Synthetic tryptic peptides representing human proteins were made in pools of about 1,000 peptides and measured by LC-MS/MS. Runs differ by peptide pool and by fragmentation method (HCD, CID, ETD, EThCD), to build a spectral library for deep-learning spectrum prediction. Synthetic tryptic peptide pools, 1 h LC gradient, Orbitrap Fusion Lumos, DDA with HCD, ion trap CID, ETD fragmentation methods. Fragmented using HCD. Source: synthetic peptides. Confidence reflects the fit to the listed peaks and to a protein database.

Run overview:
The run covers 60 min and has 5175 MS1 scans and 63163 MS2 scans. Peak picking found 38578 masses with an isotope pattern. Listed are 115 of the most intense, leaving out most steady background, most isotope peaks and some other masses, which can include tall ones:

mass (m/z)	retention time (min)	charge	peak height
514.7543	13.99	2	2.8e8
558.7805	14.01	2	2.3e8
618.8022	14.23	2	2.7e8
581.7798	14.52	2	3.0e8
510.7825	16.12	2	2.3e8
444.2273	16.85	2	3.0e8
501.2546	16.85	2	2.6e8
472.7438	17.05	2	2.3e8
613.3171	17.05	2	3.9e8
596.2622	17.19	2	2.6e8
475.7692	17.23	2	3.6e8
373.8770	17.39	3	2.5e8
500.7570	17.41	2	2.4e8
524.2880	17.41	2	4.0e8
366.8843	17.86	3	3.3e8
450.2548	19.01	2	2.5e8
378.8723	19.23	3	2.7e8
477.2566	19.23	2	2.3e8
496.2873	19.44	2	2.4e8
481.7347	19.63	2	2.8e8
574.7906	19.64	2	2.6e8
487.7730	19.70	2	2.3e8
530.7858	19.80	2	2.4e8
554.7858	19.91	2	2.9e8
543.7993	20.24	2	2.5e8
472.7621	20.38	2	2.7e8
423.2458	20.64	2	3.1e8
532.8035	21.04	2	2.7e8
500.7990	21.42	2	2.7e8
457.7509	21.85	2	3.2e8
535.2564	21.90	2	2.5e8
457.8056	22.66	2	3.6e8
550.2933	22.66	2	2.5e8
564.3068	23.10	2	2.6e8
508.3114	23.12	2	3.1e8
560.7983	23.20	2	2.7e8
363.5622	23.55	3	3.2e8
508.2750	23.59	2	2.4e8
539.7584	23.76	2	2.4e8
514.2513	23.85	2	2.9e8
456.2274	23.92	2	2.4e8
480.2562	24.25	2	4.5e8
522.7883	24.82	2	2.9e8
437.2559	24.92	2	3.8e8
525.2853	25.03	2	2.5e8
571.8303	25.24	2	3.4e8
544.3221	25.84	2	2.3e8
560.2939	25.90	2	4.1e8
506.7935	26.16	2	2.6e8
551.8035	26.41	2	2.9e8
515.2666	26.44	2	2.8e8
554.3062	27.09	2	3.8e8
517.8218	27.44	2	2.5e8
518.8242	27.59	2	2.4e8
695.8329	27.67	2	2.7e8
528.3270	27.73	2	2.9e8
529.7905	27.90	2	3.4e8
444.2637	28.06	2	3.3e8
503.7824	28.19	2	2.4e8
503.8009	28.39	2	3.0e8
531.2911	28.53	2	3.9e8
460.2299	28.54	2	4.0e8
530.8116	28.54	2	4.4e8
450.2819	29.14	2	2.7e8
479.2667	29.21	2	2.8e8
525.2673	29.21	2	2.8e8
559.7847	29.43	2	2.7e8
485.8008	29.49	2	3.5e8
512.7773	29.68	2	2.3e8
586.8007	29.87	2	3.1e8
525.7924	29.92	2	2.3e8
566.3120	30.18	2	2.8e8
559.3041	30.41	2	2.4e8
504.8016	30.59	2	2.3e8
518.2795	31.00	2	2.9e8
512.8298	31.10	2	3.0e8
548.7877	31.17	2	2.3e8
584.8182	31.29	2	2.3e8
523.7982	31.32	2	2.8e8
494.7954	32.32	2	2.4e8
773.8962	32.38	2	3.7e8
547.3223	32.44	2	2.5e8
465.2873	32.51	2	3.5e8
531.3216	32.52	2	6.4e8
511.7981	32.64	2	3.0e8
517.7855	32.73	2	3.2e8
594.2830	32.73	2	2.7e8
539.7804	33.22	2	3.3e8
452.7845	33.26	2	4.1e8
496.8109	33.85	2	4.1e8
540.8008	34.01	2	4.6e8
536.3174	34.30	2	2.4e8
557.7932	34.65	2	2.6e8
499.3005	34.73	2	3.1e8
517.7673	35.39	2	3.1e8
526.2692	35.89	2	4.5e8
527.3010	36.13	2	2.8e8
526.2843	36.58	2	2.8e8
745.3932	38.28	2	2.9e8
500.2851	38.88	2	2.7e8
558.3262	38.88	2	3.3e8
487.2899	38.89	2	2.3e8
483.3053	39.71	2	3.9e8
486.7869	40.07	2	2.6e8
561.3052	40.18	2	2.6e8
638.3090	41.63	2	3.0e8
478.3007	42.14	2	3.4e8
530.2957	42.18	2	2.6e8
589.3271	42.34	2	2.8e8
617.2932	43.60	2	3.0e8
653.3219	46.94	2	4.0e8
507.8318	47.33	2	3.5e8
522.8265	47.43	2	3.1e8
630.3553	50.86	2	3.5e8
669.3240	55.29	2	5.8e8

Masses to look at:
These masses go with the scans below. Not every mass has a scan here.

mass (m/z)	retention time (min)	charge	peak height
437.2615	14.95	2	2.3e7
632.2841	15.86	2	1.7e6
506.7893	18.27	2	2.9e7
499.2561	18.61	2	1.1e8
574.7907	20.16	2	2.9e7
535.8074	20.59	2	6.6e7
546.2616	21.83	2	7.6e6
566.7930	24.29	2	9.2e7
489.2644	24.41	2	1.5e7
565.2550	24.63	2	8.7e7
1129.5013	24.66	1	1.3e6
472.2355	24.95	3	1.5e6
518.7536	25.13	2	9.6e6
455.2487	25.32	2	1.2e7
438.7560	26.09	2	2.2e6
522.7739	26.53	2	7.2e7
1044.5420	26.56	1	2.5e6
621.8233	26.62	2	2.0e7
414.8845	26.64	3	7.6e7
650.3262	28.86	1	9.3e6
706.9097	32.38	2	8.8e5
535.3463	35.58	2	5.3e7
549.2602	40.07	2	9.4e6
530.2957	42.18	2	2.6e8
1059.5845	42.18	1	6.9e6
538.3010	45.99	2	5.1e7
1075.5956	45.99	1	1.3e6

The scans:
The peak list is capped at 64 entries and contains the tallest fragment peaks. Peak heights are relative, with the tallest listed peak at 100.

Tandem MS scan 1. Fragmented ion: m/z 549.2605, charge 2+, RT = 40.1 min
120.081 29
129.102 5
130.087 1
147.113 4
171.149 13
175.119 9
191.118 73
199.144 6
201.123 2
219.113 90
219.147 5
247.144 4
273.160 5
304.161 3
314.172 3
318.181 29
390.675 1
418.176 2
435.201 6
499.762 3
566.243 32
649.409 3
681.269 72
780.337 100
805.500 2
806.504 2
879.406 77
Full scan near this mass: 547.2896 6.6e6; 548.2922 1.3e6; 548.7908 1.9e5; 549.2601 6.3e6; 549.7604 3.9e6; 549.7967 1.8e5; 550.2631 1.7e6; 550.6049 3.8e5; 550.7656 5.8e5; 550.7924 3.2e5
Assignments: 175.12 y1; 304.16 y2; 435.20 y3; 566.24 y4; 681.27 y5; 780.34 y6; 390.68 y6++; 879.41 y7; 219.11 b2; 318.18 b3; 418.18 y3-NH3; 191.12 a2; 171.15 internal VV-CO; 199.14 internal VV; 219.15 internal FV-CO; 247.14 internal FV; 314.17 internal VVD; 120.08 Imm-F
Shortlist:
* AFVVDMMER 99%

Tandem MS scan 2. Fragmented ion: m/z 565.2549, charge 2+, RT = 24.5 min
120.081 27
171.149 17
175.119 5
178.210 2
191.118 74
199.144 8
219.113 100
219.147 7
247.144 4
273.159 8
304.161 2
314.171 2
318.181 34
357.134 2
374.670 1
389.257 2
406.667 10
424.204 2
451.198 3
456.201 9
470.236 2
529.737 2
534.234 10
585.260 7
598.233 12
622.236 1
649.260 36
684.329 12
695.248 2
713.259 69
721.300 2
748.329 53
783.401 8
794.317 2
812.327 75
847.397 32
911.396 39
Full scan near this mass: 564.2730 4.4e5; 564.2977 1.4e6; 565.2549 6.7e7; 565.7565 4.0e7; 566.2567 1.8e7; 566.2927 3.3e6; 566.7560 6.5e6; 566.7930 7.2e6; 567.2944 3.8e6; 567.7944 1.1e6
Against scan 1, the neutral mass is about 31.99 Da heavier. The peaks in common include scan 1's b2, b3, y1 and y2. Moved by the same mass, divided by the ion's charge: that scan's y4 to 598.23, y5 to 713.26, y6 to 812.33, y6++ to 406.67, y7 to 911.40.
Assignments: 175.12 y1; 304.16 y2; 451.20 y3; 598.23 y4; 713.26 y5; 357.13 y5++; 812.33 y6; 406.67 y6++; 911.40 y7; 456.20 y7++; 529.74 y8++; 219.11 b2; 318.18 b3; 534.23 y4-CH4SO; 649.26 y5-CH4SO; 695.25 y5-H2O; 748.33 y6-CH4SO; 794.32 y6-H2O; 374.67 y6-CH4SO++; 847.40 y7-CH4SO; 424.20 y7-CH4SO++; 191.12 a2; 171.15 internal VV-CO; 199.14 internal VV; 219.15 internal FV-CO; 247.14 internal FV; 314.17 internal VVD; 120.08 Imm-F
Shortlist:
* AFVVDM(+15.99)M(+15.99)ER 99%

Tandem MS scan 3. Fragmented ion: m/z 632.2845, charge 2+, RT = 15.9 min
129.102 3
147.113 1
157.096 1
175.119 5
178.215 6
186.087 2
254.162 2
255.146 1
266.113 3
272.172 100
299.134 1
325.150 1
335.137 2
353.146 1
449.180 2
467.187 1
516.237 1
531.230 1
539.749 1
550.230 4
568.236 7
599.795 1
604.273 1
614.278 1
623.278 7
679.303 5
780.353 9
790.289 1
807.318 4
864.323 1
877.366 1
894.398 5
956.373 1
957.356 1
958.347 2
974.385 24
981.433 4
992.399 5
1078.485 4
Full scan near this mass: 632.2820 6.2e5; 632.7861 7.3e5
Assignments: 175.12 y1; 272.17 y2; 516.24 y4; 679.30 y5; 780.35 y6; 894.40 y7; 981.43 y8; 1078.49 y9; 539.75 y9++; 186.09 b2; 877.37 b8; 992.40 b9; 254.16 y2-H2O; 531.23 y9-NH3++; 266.11 b3-NH3; 353.15 b4-NH3; 467.19 b5-NH3; 974.39 b9-H2O; 255.15 a3; 623.28 prec-H2O++; 299.13 internal PSN
Shortlist:
* QGPSNTYEDPR 99%

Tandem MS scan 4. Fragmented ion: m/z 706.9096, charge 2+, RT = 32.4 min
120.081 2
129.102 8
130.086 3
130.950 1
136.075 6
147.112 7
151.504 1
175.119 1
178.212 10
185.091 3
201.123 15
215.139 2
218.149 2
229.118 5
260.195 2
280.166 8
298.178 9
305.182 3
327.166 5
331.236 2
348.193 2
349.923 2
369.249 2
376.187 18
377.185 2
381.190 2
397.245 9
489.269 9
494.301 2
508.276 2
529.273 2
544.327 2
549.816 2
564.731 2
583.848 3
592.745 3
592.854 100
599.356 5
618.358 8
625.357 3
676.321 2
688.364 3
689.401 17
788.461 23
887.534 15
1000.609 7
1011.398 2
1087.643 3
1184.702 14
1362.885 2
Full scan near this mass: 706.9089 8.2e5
Assignments: 147.11 y1; 305.18 y3; 618.36 y6; 689.40 y7; 788.46 y8; 887.53 y9; 1000.61 y10; 1087.64 y11; 544.33 y11++; 1184.70 y12; 592.85 y12++; 229.12 b2; 625.36 b6; 129.10 y1-H2O; 130.09 y1-NH3; 583.85 y12-H2O++; 508.28 b5-H2O; 201.12 a2; 298.18 a3; 185.09 internal PS; 397.25 internal PSLV
Shortlist:
* DIPSLVVAGQKGTK 99%

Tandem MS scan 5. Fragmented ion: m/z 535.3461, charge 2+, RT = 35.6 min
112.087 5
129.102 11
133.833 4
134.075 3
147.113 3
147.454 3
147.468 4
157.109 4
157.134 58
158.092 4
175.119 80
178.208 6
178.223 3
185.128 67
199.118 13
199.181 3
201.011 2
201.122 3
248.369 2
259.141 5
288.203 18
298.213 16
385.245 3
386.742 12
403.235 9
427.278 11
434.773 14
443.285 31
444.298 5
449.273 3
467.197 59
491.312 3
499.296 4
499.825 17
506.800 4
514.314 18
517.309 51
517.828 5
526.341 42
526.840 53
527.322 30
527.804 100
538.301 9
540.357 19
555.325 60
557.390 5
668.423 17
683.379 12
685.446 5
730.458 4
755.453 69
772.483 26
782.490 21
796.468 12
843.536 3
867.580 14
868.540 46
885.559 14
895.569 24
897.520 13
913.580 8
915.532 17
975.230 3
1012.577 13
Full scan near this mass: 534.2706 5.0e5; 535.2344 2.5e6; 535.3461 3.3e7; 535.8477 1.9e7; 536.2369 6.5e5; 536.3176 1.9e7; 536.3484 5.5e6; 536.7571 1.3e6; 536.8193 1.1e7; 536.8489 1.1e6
Assignments: 175.12 y1; 288.20 y2; 444.30 y3; 557.39 y4; 685.45 y5; 772.48 y6; 386.74 y6++; 885.56 y7; 443.29 y7++; 499.83 y8++; 185.13 b2; 298.21 b3; 385.25 b4; 782.49 b7; 895.57 b8; 157.11 y1-H2O; 158.09 y1-NH3; 427.28 y3-NH3; 540.36 y4-NH3; 668.42 y5-NH3; 755.45 y6-NH3; 868.54 y7-NH3; 434.77 y7-NH3++; 491.31 y8-NH3++; 157.13 a2; 867.58 a8; 526.34 prec-H2O++; 526.84 prec-NH3++; 201.12 internal LS; 112.09 Imm-R-NH3
Shortlist:
* ALLSQLRIR 99%
Probable co-eluting peptide: RGLLDQLTR, charge 2, m/z 536.32; its peaks: 517.31 y4; 555.33 b5; 683.38 b6; 796.47 b7; 897.52 b8; 915.53 y8

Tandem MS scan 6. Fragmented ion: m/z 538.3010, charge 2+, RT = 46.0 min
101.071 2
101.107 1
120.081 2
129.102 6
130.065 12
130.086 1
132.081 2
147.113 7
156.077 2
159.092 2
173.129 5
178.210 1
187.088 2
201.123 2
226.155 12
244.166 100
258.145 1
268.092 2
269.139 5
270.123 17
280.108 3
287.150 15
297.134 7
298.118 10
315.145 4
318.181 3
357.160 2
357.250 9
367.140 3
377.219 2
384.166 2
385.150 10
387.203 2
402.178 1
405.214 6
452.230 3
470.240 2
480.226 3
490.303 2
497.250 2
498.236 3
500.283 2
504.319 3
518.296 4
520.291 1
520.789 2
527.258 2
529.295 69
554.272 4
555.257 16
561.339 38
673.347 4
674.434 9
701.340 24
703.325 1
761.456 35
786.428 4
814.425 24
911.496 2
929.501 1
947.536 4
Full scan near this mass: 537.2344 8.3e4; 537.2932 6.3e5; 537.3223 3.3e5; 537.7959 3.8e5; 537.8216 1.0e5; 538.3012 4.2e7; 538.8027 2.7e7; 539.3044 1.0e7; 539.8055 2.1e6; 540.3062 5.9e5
Assignments: 147.11 y1; 244.17 y2; 357.25 y3; 504.32 y4; 561.34 y5; 761.46 y7; 947.54 y8; 315.15 b2; 402.18 b3; 129.10 y1-H2O; 130.09 y1-NH3; 226.16 y2-H2O; 297.13 b2-H2O; 298.12 b2-NH3; 384.17 b3-H2O; 385.15 b3-NH3; 497.25 b4-H2O; 498.24 b4-NH3; 554.27 b5-H2O; 555.26 b5-NH3; 701.34 b6-H2O; 814.43 b7-H2O; 101.07 a1; 287.15 a2; 529.30 prec-H2O++; 173.13 internal SL-CO; 201.12 internal SL; 258.15 internal SLG; 318.18 internal LGF; 387.20 internal WSL; 405.21 internal SLGF; 101.11 Imm-K; 120.08 Imm-F; 159.09 Imm-W
Shortlist:
* QWSLGFIPK 99%

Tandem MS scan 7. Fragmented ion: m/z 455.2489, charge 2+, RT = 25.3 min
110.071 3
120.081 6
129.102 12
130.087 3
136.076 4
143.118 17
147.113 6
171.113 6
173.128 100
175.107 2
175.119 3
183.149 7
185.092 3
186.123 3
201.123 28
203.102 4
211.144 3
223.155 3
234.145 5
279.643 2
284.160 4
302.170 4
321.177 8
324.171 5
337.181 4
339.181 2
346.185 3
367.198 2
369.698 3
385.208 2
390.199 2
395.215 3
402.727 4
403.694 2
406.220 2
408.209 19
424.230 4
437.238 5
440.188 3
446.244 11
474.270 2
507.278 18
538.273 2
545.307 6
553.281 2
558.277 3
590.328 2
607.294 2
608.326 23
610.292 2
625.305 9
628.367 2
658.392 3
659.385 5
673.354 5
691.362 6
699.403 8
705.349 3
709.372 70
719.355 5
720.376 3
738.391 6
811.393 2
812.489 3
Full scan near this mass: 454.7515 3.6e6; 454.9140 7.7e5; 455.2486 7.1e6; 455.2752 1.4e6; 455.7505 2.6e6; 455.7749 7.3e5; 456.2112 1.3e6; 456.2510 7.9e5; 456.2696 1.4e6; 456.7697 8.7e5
Assignments: 147.11 y1; 234.15 y2; 321.18 y3; 408.21 y4; 507.28 y5; 608.33 y6; 709.37 y7; 201.12 b2; 302.17 b3; 129.10 y1-H2O; 130.09 y1-NH3; 390.20 y4-H2O; 691.36 y7-H2O; 346.19 y7-H2O++; 402.73 y8-H2O++; 284.16 b3-H2O; 385.21 b4-H2O; 173.13 a2; 446.24 prec-H2O++; 175.11 internal TT-CO; 185.09 internal TT-H2O; 203.10 internal TT
Shortlist:
* SLTTVSSSK 99%

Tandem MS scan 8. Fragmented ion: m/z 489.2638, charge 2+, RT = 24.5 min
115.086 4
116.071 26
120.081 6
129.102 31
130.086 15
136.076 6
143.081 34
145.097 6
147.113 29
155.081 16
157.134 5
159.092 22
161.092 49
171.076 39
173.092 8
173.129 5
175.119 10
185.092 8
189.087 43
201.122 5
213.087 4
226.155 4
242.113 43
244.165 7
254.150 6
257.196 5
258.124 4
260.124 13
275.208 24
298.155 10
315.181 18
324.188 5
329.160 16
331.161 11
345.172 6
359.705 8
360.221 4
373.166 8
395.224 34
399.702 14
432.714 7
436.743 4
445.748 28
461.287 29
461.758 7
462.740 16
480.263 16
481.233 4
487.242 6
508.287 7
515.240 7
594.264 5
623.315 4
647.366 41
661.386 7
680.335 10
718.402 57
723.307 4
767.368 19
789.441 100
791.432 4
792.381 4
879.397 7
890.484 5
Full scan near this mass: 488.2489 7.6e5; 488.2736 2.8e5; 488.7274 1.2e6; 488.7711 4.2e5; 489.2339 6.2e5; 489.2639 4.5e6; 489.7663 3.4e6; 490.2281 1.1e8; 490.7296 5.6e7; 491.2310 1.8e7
Assignments: 147.11 y1; 275.21 y2; 461.29 y3; 647.37 y4; 324.19 y4++; 718.40 y5; 359.71 y5++; 789.44 y6; 395.22 y6++; 890.48 y7; 445.75 y7++; 189.09 b2; 260.12 b3; 331.16 b4; 129.10 y1-H2O; 130.09 y1-NH3; 257.20 y2-H2O; 436.74 y7-H2O++; 171.08 b2-H2O; 242.11 b3-H2O; 161.09 a2; 480.26 prec-H2O++; 115.09 internal AA-CO; 143.08 internal AA; 145.10 internal TA-CO; 155.08 internal TA-H2O; 173.09 internal TA; 258.12 internal AW; 315.18 internal WK; 329.16 internal AAW; 345.17 internal WW-CO; 373.17 internal WW; 515.24 internal AAWW; 159.09 Imm-W
Shortlist:
* STAAWWKK 99%

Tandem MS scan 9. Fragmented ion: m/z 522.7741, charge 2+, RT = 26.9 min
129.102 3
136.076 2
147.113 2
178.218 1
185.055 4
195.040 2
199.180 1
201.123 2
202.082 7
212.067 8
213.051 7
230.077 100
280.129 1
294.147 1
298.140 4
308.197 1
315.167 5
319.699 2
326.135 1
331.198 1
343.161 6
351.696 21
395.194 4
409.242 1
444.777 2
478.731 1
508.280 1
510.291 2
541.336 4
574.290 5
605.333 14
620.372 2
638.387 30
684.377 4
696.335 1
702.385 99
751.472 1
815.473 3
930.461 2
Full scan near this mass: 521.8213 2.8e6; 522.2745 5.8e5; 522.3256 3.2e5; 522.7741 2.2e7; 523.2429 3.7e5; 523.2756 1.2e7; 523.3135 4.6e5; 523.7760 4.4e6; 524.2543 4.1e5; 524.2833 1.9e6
Assignments: 147.11 y1; 294.15 y2; 395.19 y3; 508.28 y4; 605.33 y5; 702.39 y6; 351.70 y6++; 815.47 y7; 230.08 b2; 343.16 b3; 129.10 y1-H2O; 331.20 y3-CH4SO; 541.34 y5-CH4SO; 638.39 y6-CH4SO; 684.38 y6-H2O; 319.70 y6-CH4SO++; 751.47 y7-CH4SO; 212.07 b2-H2O; 213.05 b2-NH3; 326.14 b3-NH3; 202.08 a2; 315.17 a3; 308.20 internal IPP; 409.24 internal PPLT
Shortlist:
* DNIPPLTM(+15.99)K 99%

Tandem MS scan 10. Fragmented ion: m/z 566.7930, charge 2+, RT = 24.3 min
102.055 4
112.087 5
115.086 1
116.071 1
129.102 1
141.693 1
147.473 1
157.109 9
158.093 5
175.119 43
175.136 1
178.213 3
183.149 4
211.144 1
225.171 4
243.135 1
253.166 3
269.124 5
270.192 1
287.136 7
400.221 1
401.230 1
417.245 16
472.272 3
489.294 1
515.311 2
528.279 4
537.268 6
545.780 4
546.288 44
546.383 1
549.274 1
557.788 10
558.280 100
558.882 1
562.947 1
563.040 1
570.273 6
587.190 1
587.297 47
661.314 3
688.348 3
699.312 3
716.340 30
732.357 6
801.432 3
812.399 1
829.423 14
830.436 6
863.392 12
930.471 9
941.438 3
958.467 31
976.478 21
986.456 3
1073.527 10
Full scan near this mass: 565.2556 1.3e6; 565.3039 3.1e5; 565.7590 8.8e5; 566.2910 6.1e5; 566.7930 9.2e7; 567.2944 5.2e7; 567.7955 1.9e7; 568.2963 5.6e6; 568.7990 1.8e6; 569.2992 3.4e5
Assignments: 175.12 y1; 417.25 y3; 546.29 y4; 661.31 y5; 732.36 y6; 863.39 y7; 976.48 y8; 270.19 b2; 401.23 b3; 472.27 b4; 587.30 b5; 716.34 b6; 829.42 b7; 958.47 b8; 157.11 y1-H2O; 158.09 y1-NH3; 287.14 y2-NH3; 400.22 y3-NH3; 528.28 y4-H2O; 253.17 b2-NH3; 570.27 b5-NH3; 699.31 b6-NH3; 812.40 b7-NH3; 941.44 b8-NH3; 688.35 a6; 801.43 a7; 930.47 a8; 557.79 prec-H2O++; 558.28 prec-NH3++; 243.14 internal EL; 102.06 Imm-E; 112.09 Imm-R-NH3; 830.44 b7 isotope
Shortlist:
* RLMADELER 99%

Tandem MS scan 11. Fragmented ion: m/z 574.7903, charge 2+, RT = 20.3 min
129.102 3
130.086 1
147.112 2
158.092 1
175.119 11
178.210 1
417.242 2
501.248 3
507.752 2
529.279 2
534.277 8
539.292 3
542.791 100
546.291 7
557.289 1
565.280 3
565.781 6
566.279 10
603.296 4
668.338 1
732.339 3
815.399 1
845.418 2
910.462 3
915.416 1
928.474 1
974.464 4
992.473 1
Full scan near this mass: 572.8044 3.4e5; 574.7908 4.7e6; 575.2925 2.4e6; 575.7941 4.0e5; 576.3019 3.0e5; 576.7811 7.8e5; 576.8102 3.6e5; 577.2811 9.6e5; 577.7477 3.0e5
Relative to scan 10, the neutral mass is about 15.99 Da heavier. Recurring here: that scan's y1 and y4. Moved by the same mass: scan 10's b5 to 603.30, b6 to 732.34, b7 to 845.42, b8 to 974.46, y8 to 992.47.
Assignments: 175.12 y1; 546.29 y4; 992.47 y8; 603.30 b5; 732.34 b6; 845.42 b7; 974.46 b8; 158.09 y1-NH3; 815.40 y7-CH4SO; 928.47 y8-CH4SO; 539.29 b5-CH4SO; 668.34 b6-CH4SO; 910.46 b8-CH4SO; 542.79 prec-CH4SO++; 565.78 prec-H2O++; 566.28 prec-NH3++
Shortlist:
* RLM(+15.99)ADELER 99%

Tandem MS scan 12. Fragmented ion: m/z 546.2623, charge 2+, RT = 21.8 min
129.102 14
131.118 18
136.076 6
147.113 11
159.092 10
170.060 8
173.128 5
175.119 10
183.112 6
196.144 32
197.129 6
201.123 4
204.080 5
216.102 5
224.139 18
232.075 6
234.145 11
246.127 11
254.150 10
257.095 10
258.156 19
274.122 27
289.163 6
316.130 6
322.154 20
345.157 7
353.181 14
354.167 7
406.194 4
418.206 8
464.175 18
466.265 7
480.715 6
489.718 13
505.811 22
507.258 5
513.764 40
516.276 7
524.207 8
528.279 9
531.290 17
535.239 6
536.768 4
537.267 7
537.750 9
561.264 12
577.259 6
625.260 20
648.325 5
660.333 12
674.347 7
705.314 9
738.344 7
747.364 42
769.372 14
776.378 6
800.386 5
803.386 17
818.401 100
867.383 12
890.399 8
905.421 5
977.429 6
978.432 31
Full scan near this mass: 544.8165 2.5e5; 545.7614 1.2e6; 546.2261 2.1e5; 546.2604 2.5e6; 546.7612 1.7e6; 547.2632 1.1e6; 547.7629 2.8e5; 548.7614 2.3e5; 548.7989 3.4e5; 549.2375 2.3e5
Assignments: 175.12 y1; 289.16 y2; 418.21 y3; 531.29 y4; 660.33 y5; 747.36 y6; 818.40 y7; 978.43 y8; 489.72 y8++; 274.12 b2; 345.16 b3; 322.15 y5-NH3++; 800.39 y7-H2O; 480.72 y8-H2O++; 246.13 a2; 537.75 prec-NH3++; 204.08 internal C(+57.02)A-CO; 232.08 internal C(+57.02)A
Shortlist:
* IC(+57.02)ASEIENR 99%

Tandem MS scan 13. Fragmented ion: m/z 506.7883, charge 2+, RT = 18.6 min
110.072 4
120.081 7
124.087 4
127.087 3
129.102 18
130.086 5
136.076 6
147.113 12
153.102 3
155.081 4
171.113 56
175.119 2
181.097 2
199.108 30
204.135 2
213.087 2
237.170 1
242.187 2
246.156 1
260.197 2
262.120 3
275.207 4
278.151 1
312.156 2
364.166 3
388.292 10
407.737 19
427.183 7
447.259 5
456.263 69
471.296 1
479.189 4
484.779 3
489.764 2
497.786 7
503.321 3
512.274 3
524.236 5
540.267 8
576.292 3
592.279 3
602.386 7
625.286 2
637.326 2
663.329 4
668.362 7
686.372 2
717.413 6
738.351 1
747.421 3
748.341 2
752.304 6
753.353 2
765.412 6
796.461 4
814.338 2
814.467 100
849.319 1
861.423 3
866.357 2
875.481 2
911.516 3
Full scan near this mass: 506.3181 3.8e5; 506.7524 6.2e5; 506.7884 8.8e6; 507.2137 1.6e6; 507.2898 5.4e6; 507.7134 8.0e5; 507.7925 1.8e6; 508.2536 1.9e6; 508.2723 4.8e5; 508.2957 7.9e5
Assignments: 147.11 y1; 275.21 y2; 388.29 y3; 503.32 y4; 602.39 y5; 717.41 y6; 814.47 y7; 407.74 y7++; 911.52 y8; 456.26 y8++; 199.11 b2; 625.29 b6; 129.10 y1-H2O; 130.09 y1-NH3; 796.46 y7-H2O; 447.26 y8-H2O++; 181.10 b2-H2O; 278.15 b3-H2O; 171.11 a2; 497.79 prec-H2O++; 213.09 internal PD; 242.19 internal LK; 312.16 internal PDV; 427.18 internal PDVD; 524.24 internal PPDVD; 540.27 internal PDVDL; 637.33 internal PPDVDL; 668.36 internal PDVDLK
Shortlist:
* TPPDVDLKK 99%

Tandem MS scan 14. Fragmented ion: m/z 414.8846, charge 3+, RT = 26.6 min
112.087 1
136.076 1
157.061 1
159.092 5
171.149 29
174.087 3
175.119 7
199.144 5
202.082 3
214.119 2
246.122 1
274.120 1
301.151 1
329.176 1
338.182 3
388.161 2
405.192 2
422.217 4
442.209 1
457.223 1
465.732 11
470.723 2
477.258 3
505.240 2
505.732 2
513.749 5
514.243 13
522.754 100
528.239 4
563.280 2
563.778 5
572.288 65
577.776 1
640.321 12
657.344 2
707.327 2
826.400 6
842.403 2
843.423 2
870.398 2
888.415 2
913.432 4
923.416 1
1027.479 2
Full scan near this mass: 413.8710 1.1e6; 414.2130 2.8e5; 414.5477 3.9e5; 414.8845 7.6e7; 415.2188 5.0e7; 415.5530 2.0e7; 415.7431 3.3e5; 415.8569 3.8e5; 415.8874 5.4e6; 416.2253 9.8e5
Assignments: 175.12 y1; 338.18 y2; 657.34 y4; 329.18 y4++; 843.42 y5; 422.22 y5++; 465.73 y6++; 522.75 y7++; 572.29 y8++; 199.14 b2; 477.26 y3-NH3; 640.32 y4-NH3; 826.40 y5-NH3; 913.43 y6-NH3; 457.22 y6-NH3++; 1027.48 y7-NH3; 513.75 y7-H2O++; 514.24 y7-NH3++; 563.28 y8-H2O++; 563.78 y8-NH3++; 171.15 a2; 174.09 internal NS-CO; 202.08 internal NS; 214.12 internal VN; 246.12 internal SW-CO; 274.12 internal SW; 301.15 internal VNS; 388.16 internal NSW; 112.09 Imm-R-NH3; 136.08 Imm-Y; 159.09 Imm-W
Shortlist:
* VVNSWYRYR 99%

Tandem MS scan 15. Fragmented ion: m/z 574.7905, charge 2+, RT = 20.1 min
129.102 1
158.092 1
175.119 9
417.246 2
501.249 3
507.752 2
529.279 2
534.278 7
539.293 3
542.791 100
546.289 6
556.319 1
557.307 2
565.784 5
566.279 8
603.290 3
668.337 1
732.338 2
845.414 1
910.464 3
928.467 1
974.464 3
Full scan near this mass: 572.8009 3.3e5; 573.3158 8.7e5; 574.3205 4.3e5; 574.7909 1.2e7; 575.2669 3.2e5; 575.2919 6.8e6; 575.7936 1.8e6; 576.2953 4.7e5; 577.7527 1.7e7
The same precursor as scan 11 and at about the same time. Recurring here: scan 11's b5, b6, b7, b8, y1 and y4.
Assignments: 175.12 y1; 417.25 y3; 546.29 y4; 603.29 b5; 732.34 b6; 845.41 b7; 974.46 b8; 158.09 y1-NH3; 928.47 y8-CH4SO; 539.29 b5-CH4SO; 668.34 b6-CH4SO; 910.46 b8-CH4SO; 542.79 prec-CH4SO++; 565.78 prec-H2O++; 566.28 prec-NH3++
Shortlist:
* RLM(+15.99)ADELER 99%

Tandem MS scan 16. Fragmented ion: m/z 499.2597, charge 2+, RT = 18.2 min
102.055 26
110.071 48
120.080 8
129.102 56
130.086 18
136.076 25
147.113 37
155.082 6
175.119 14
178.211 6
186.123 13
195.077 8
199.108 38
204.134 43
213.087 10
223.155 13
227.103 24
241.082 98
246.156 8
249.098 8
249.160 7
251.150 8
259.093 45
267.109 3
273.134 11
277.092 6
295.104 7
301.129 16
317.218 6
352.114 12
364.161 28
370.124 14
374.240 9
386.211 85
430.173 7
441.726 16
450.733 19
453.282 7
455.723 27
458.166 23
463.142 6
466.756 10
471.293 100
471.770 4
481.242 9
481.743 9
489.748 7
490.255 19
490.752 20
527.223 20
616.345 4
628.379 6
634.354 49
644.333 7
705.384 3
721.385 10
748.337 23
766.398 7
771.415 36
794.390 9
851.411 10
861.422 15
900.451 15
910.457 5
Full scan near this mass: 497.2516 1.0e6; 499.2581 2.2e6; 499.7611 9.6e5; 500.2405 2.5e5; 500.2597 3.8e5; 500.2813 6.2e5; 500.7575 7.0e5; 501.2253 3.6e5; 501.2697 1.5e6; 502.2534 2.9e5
Assignments: 147.11 y1; 204.13 y2; 317.22 y3; 374.24 y4; 471.29 y5; 634.35 y6; 771.42 y7; 386.21 y7++; 900.45 y8; 450.73 y8++; 227.10 b2; 364.16 b3; 527.22 b4; 794.39 b7; 851.41 b8; 129.10 y1-H2O; 130.09 y1-NH3; 186.12 y2-H2O; 441.73 y8-H2O++; 199.11 a2; 766.40 a7; 490.26 prec-H2O++; 155.08 internal PG; 249.10 internal EH-H2O; 267.11 internal EH; 273.13 internal HY-CO; 301.13 internal HY; 430.17 internal EHY; 102.06 Imm-E; 110.07 Imm-H; 136.08 Imm-Y; 490.75 prec-H2O++ isotope
Shortlist:
* PEHYPGLGK 99%

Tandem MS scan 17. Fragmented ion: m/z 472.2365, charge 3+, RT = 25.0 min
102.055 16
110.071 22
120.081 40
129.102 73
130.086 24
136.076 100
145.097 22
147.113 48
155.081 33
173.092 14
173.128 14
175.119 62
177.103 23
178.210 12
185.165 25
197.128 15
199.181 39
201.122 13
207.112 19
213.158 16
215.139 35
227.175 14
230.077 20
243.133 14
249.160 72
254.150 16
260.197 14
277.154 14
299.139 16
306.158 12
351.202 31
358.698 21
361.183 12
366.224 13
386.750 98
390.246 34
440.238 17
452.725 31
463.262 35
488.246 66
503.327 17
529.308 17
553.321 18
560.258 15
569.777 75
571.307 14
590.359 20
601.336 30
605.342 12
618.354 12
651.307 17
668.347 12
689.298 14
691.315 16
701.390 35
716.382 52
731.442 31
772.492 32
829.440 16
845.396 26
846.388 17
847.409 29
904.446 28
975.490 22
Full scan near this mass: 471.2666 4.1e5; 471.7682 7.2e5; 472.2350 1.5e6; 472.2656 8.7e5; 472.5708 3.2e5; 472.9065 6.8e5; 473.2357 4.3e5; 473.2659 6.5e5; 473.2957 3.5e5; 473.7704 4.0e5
Assignments: 175.12 y1; 306.16 y2; 571.31 y4; 847.41 y6; 904.45 y7; 452.73 y7++; 975.49 y8; 488.25 y8++; 569.78 y9++; 651.31 y10++; 277.15 b2; 249.16 a2; 102.06 Imm-E; 110.07 Imm-H; 120.08 Imm-F; 136.08 Imm-Y
Shortlist:
* LYYAGEFHKMR 99%

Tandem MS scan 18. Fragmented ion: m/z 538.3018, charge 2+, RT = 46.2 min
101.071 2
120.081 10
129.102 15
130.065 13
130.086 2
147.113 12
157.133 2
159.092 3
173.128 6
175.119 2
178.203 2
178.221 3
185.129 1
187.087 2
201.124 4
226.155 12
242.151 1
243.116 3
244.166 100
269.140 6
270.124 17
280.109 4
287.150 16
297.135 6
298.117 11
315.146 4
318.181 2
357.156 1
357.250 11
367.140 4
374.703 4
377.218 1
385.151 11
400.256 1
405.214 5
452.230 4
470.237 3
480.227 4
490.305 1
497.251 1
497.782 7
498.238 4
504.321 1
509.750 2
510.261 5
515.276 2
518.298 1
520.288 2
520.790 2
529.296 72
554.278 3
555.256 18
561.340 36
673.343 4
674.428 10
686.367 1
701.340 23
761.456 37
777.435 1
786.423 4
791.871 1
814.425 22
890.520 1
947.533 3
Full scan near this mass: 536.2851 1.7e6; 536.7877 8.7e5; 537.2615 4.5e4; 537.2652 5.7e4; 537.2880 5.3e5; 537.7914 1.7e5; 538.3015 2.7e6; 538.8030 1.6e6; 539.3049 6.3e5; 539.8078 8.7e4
The same precursor as scan 6 and at about the same time. Recurring here: that scan's b2, y1, y2, y3, y4, y5, y7 and y8.
Assignments: 147.11 y1; 244.17 y2; 357.25 y3; 504.32 y4; 561.34 y5; 674.43 y6; 761.46 y7; 947.53 y8; 315.15 b2; 129.10 y1-H2O; 130.09 y1-NH3; 226.16 y2-H2O; 297.14 b2-H2O; 298.12 b2-NH3; 385.15 b3-NH3; 497.25 b4-H2O; 498.24 b4-NH3; 554.28 b5-H2O; 555.26 b5-NH3; 701.34 b6-H2O; 814.43 b7-H2O; 101.07 a1; 287.15 a2; 529.30 prec-H2O++; 173.13 internal SL-CO; 201.12 internal SL; 318.18 internal LGF; 405.21 internal SLGF; 120.08 Imm-F; 159.09 Imm-W
Shortlist:
* QWSLGFIPK 99%

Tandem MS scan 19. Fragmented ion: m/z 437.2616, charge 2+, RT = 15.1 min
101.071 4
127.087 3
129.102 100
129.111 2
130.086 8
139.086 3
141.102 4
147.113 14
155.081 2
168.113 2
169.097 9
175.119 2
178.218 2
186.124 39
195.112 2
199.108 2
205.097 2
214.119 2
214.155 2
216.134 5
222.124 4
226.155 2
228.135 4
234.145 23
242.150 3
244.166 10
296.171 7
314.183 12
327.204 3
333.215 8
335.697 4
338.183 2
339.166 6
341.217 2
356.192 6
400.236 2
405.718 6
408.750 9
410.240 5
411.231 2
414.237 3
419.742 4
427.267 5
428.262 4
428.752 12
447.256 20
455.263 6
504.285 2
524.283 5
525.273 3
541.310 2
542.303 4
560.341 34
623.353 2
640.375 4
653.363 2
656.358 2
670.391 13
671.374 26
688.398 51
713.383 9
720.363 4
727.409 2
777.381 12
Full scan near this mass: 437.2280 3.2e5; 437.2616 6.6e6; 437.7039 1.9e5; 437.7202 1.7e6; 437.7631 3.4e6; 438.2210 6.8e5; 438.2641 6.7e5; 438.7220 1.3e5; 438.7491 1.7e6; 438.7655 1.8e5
Assignments: 147.11 y1; 234.15 y2; 333.22 y3; 447.26 y4; 560.34 y5; 688.40 y6; 408.75 y7++; 186.12 b2; 314.18 b3; 427.27 b4; 541.31 b5; 640.38 b6; 727.41 b7; 129.10 y1-H2O; 130.09 y1-NH3; 216.13 y2-H2O; 670.39 y6-H2O; 671.37 y6-NH3; 335.70 y6-H2O++; 400.24 y7-NH3++; 168.11 b2-H2O; 169.10 b2-NH3; 296.17 b3-H2O; 410.24 b4-NH3; 524.28 b5-NH3; 623.35 b6-NH3; 428.75 prec-NH3++; 214.12 internal NV; 214.16 internal QI-CO; 228.14 internal IN; 242.15 internal QI; 327.20 internal INV; 356.19 internal QIN; 414.24 internal INVS; 455.26 internal QINV; 101.07 Imm-Q
Shortlist:
* GKQINVSK 99%

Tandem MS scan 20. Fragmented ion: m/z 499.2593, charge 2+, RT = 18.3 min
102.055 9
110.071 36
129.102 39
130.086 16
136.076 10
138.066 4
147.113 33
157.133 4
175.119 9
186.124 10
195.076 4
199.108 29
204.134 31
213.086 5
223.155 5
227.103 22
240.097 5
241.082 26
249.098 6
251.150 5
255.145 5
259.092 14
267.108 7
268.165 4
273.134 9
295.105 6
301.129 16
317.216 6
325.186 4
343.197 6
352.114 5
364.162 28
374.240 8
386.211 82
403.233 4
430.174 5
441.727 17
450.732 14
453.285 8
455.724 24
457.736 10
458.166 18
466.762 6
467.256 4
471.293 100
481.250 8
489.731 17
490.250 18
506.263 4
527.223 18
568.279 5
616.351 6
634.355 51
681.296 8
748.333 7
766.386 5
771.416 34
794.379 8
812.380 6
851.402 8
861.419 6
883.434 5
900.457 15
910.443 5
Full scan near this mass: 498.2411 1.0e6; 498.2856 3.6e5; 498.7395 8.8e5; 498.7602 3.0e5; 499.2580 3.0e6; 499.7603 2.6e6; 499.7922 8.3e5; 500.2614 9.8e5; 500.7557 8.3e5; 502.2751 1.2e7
Same precursor as scan 16 and at about the same time. Recurring here: that scan's y3, y4, y5, y6, y7, y7++, y8 and y8++.
Assignments: 147.11 y1; 204.13 y2; 317.22 y3; 374.24 y4; 471.29 y5; 634.36 y6; 771.42 y7; 386.21 y7++; 900.46 y8; 450.73 y8++; 227.10 b2; 364.16 b3; 527.22 b4; 681.30 b6; 794.38 b7; 851.40 b8; 129.10 y1-H2O; 130.09 y1-NH3; 186.12 y2-H2O; 883.43 y8-NH3; 441.73 y8-H2O++; 199.11 a2; 766.39 a7; 490.25 prec-H2O++; 249.10 internal EH-H2O; 267.11 internal EH; 268.17 internal PGL; 273.13 internal HY-CO; 301.13 internal HY; 325.19 internal PGLG; 430.17 internal EHY; 102.06 Imm-E; 110.07 Imm-H; 136.08 Imm-Y
Shortlist:
* PEHYPGLGK 99%

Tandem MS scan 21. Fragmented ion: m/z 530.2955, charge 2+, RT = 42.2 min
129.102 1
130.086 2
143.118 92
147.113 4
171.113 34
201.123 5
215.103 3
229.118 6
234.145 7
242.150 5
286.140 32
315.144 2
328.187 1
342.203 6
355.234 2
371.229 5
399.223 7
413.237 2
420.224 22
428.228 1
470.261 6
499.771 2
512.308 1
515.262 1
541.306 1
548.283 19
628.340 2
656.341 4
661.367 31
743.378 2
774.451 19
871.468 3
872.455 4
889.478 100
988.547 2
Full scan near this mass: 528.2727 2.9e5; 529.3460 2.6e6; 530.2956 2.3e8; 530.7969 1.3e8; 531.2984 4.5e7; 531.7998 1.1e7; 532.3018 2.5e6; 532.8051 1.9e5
Assignments: 147.11 y1; 234.15 y2; 420.22 y3; 548.28 y4; 661.37 y5; 774.45 y6; 889.48 y7; 988.55 y8; 171.11 b2; 286.14 b3; 399.22 b4; 512.31 b5; 129.10 y1-H2O; 130.09 y1-NH3; 871.47 y7-H2O; 872.46 y7-NH3; 143.12 a2; 371.23 a4; 201.12 internal DL-CO; 215.10 internal VD; 229.12 internal DL; 242.15 internal LQ; 315.14 internal QW; 328.19 internal VDL; 342.20 internal DLL; 355.23 internal LLQ; 428.23 internal LQW; 470.26 internal DLLQ; 515.26 internal LQWS; 541.31 internal LLQW
Shortlist:
* AVDLLQWSK 99%

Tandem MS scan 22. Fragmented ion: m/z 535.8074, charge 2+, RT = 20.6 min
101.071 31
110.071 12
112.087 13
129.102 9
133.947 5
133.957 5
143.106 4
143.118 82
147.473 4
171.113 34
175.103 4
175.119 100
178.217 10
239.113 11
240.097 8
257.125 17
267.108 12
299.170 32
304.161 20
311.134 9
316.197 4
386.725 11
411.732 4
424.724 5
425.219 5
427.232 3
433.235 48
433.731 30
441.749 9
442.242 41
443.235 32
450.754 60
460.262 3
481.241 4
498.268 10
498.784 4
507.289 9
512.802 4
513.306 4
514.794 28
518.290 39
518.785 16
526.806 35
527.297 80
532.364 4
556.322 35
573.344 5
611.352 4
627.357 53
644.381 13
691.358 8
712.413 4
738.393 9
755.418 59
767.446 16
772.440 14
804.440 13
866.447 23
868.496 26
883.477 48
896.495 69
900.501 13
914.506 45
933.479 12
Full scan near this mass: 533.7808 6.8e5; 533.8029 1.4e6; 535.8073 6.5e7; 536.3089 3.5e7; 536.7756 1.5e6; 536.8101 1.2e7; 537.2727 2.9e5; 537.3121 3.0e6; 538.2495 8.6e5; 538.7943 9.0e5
Assignments: 175.12 y1; 304.16 y2; 460.26 y3; 573.34 y4; 644.38 y5; 772.44 y6; 386.73 y6++; 900.50 y7; 450.75 y7++; 507.29 y8++; 171.11 b2; 299.17 b3; 427.23 b4; 498.27 b5; 611.35 b6; 767.45 b7; 896.50 b8; 443.24 y3-NH3; 556.32 y4-NH3; 627.36 y5-NH3; 755.42 y6-NH3; 883.48 y7-NH3; 441.75 y7-H2O++; 498.78 y8-NH3++; 481.24 b5-NH3; 143.12 a2; 868.50 a8; 526.81 prec-H2O++; 527.30 prec-NH3++; 257.13 internal QQ; 101.07 Imm-Q; 112.09 Imm-R-NH3
Shortlist:
* GIQQALRER 99%

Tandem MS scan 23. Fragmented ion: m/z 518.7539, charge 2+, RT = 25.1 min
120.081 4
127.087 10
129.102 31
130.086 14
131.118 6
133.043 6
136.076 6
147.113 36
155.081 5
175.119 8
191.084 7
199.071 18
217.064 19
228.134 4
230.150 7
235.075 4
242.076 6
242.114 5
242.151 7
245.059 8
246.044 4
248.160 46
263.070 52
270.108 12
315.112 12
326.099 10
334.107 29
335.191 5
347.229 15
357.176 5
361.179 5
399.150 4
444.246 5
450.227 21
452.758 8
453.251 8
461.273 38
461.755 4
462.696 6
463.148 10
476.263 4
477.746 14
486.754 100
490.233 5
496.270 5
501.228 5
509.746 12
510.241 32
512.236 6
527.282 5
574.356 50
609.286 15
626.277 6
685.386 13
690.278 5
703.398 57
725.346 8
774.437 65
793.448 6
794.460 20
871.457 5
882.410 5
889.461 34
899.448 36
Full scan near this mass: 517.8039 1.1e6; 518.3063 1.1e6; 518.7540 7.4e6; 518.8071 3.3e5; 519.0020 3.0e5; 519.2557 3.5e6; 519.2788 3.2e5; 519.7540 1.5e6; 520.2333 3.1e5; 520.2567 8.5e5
Assignments: 147.11 y1; 248.16 y2; 347.23 y3; 461.27 y4; 574.36 y5; 703.40 y6; 774.44 y7; 889.46 y8; 263.07 b2; 334.11 b3; 463.15 b4; 690.28 b6; 129.10 y1-H2O; 130.09 y1-NH3; 230.15 y2-H2O; 444.25 y4-NH3; 685.39 y6-H2O; 871.46 y8-H2O; 199.07 b2-CH4SO; 245.06 b2-H2O; 270.11 b3-CH4SO; 399.15 b4-CH4SO; 512.24 b5-CH4SO; 626.28 b6-CH4SO; 725.35 b7-CH4SO; 235.08 a2; 486.75 prec-CH4SO++; 509.75 prec-H2O++; 510.24 prec-NH3++; 228.13 internal LN; 357.18 internal ELN
Shortlist:
* M(+15.99)DAELNVTK 99%

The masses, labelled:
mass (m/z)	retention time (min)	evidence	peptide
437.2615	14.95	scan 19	GKQINVSK
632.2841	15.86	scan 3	QGPSNTYEDPR
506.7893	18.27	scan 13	TPPDVDLKK
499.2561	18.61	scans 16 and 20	PEHYPGLGK
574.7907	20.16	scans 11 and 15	RLM(+15.99)ADELER
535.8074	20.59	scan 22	GIQQALRER
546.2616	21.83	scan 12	IC(+57.02)ASEIENR
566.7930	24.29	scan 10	RLMADELER
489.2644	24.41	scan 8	STAAWWKK
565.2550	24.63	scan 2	AFVVDM(+15.99)M(+15.99)ER
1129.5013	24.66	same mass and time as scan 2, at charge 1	AFVVDM(+15.99)M(+15.99)ER
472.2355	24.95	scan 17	LYYAGEFHKMR
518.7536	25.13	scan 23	M(+15.99)DAELNVTK
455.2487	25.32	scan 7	SLTTVSSSK
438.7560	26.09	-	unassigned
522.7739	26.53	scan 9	DNIPPLTM(+15.99)K
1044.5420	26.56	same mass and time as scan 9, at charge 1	DNIPPLTM(+15.99)K
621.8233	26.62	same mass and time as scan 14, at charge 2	VVNSWYRYR
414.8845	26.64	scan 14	VVNSWYRYR
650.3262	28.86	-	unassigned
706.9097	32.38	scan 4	DIPSLVVAGQKGTK
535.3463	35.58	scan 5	ALLSQLRIR
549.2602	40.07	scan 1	AFVVDMMER
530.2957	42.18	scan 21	AVDLLQWSK
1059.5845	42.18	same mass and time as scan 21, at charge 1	AVDLLQWSK
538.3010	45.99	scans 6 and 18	QWSLGFIPK
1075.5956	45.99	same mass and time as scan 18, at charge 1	QWSLGFIPK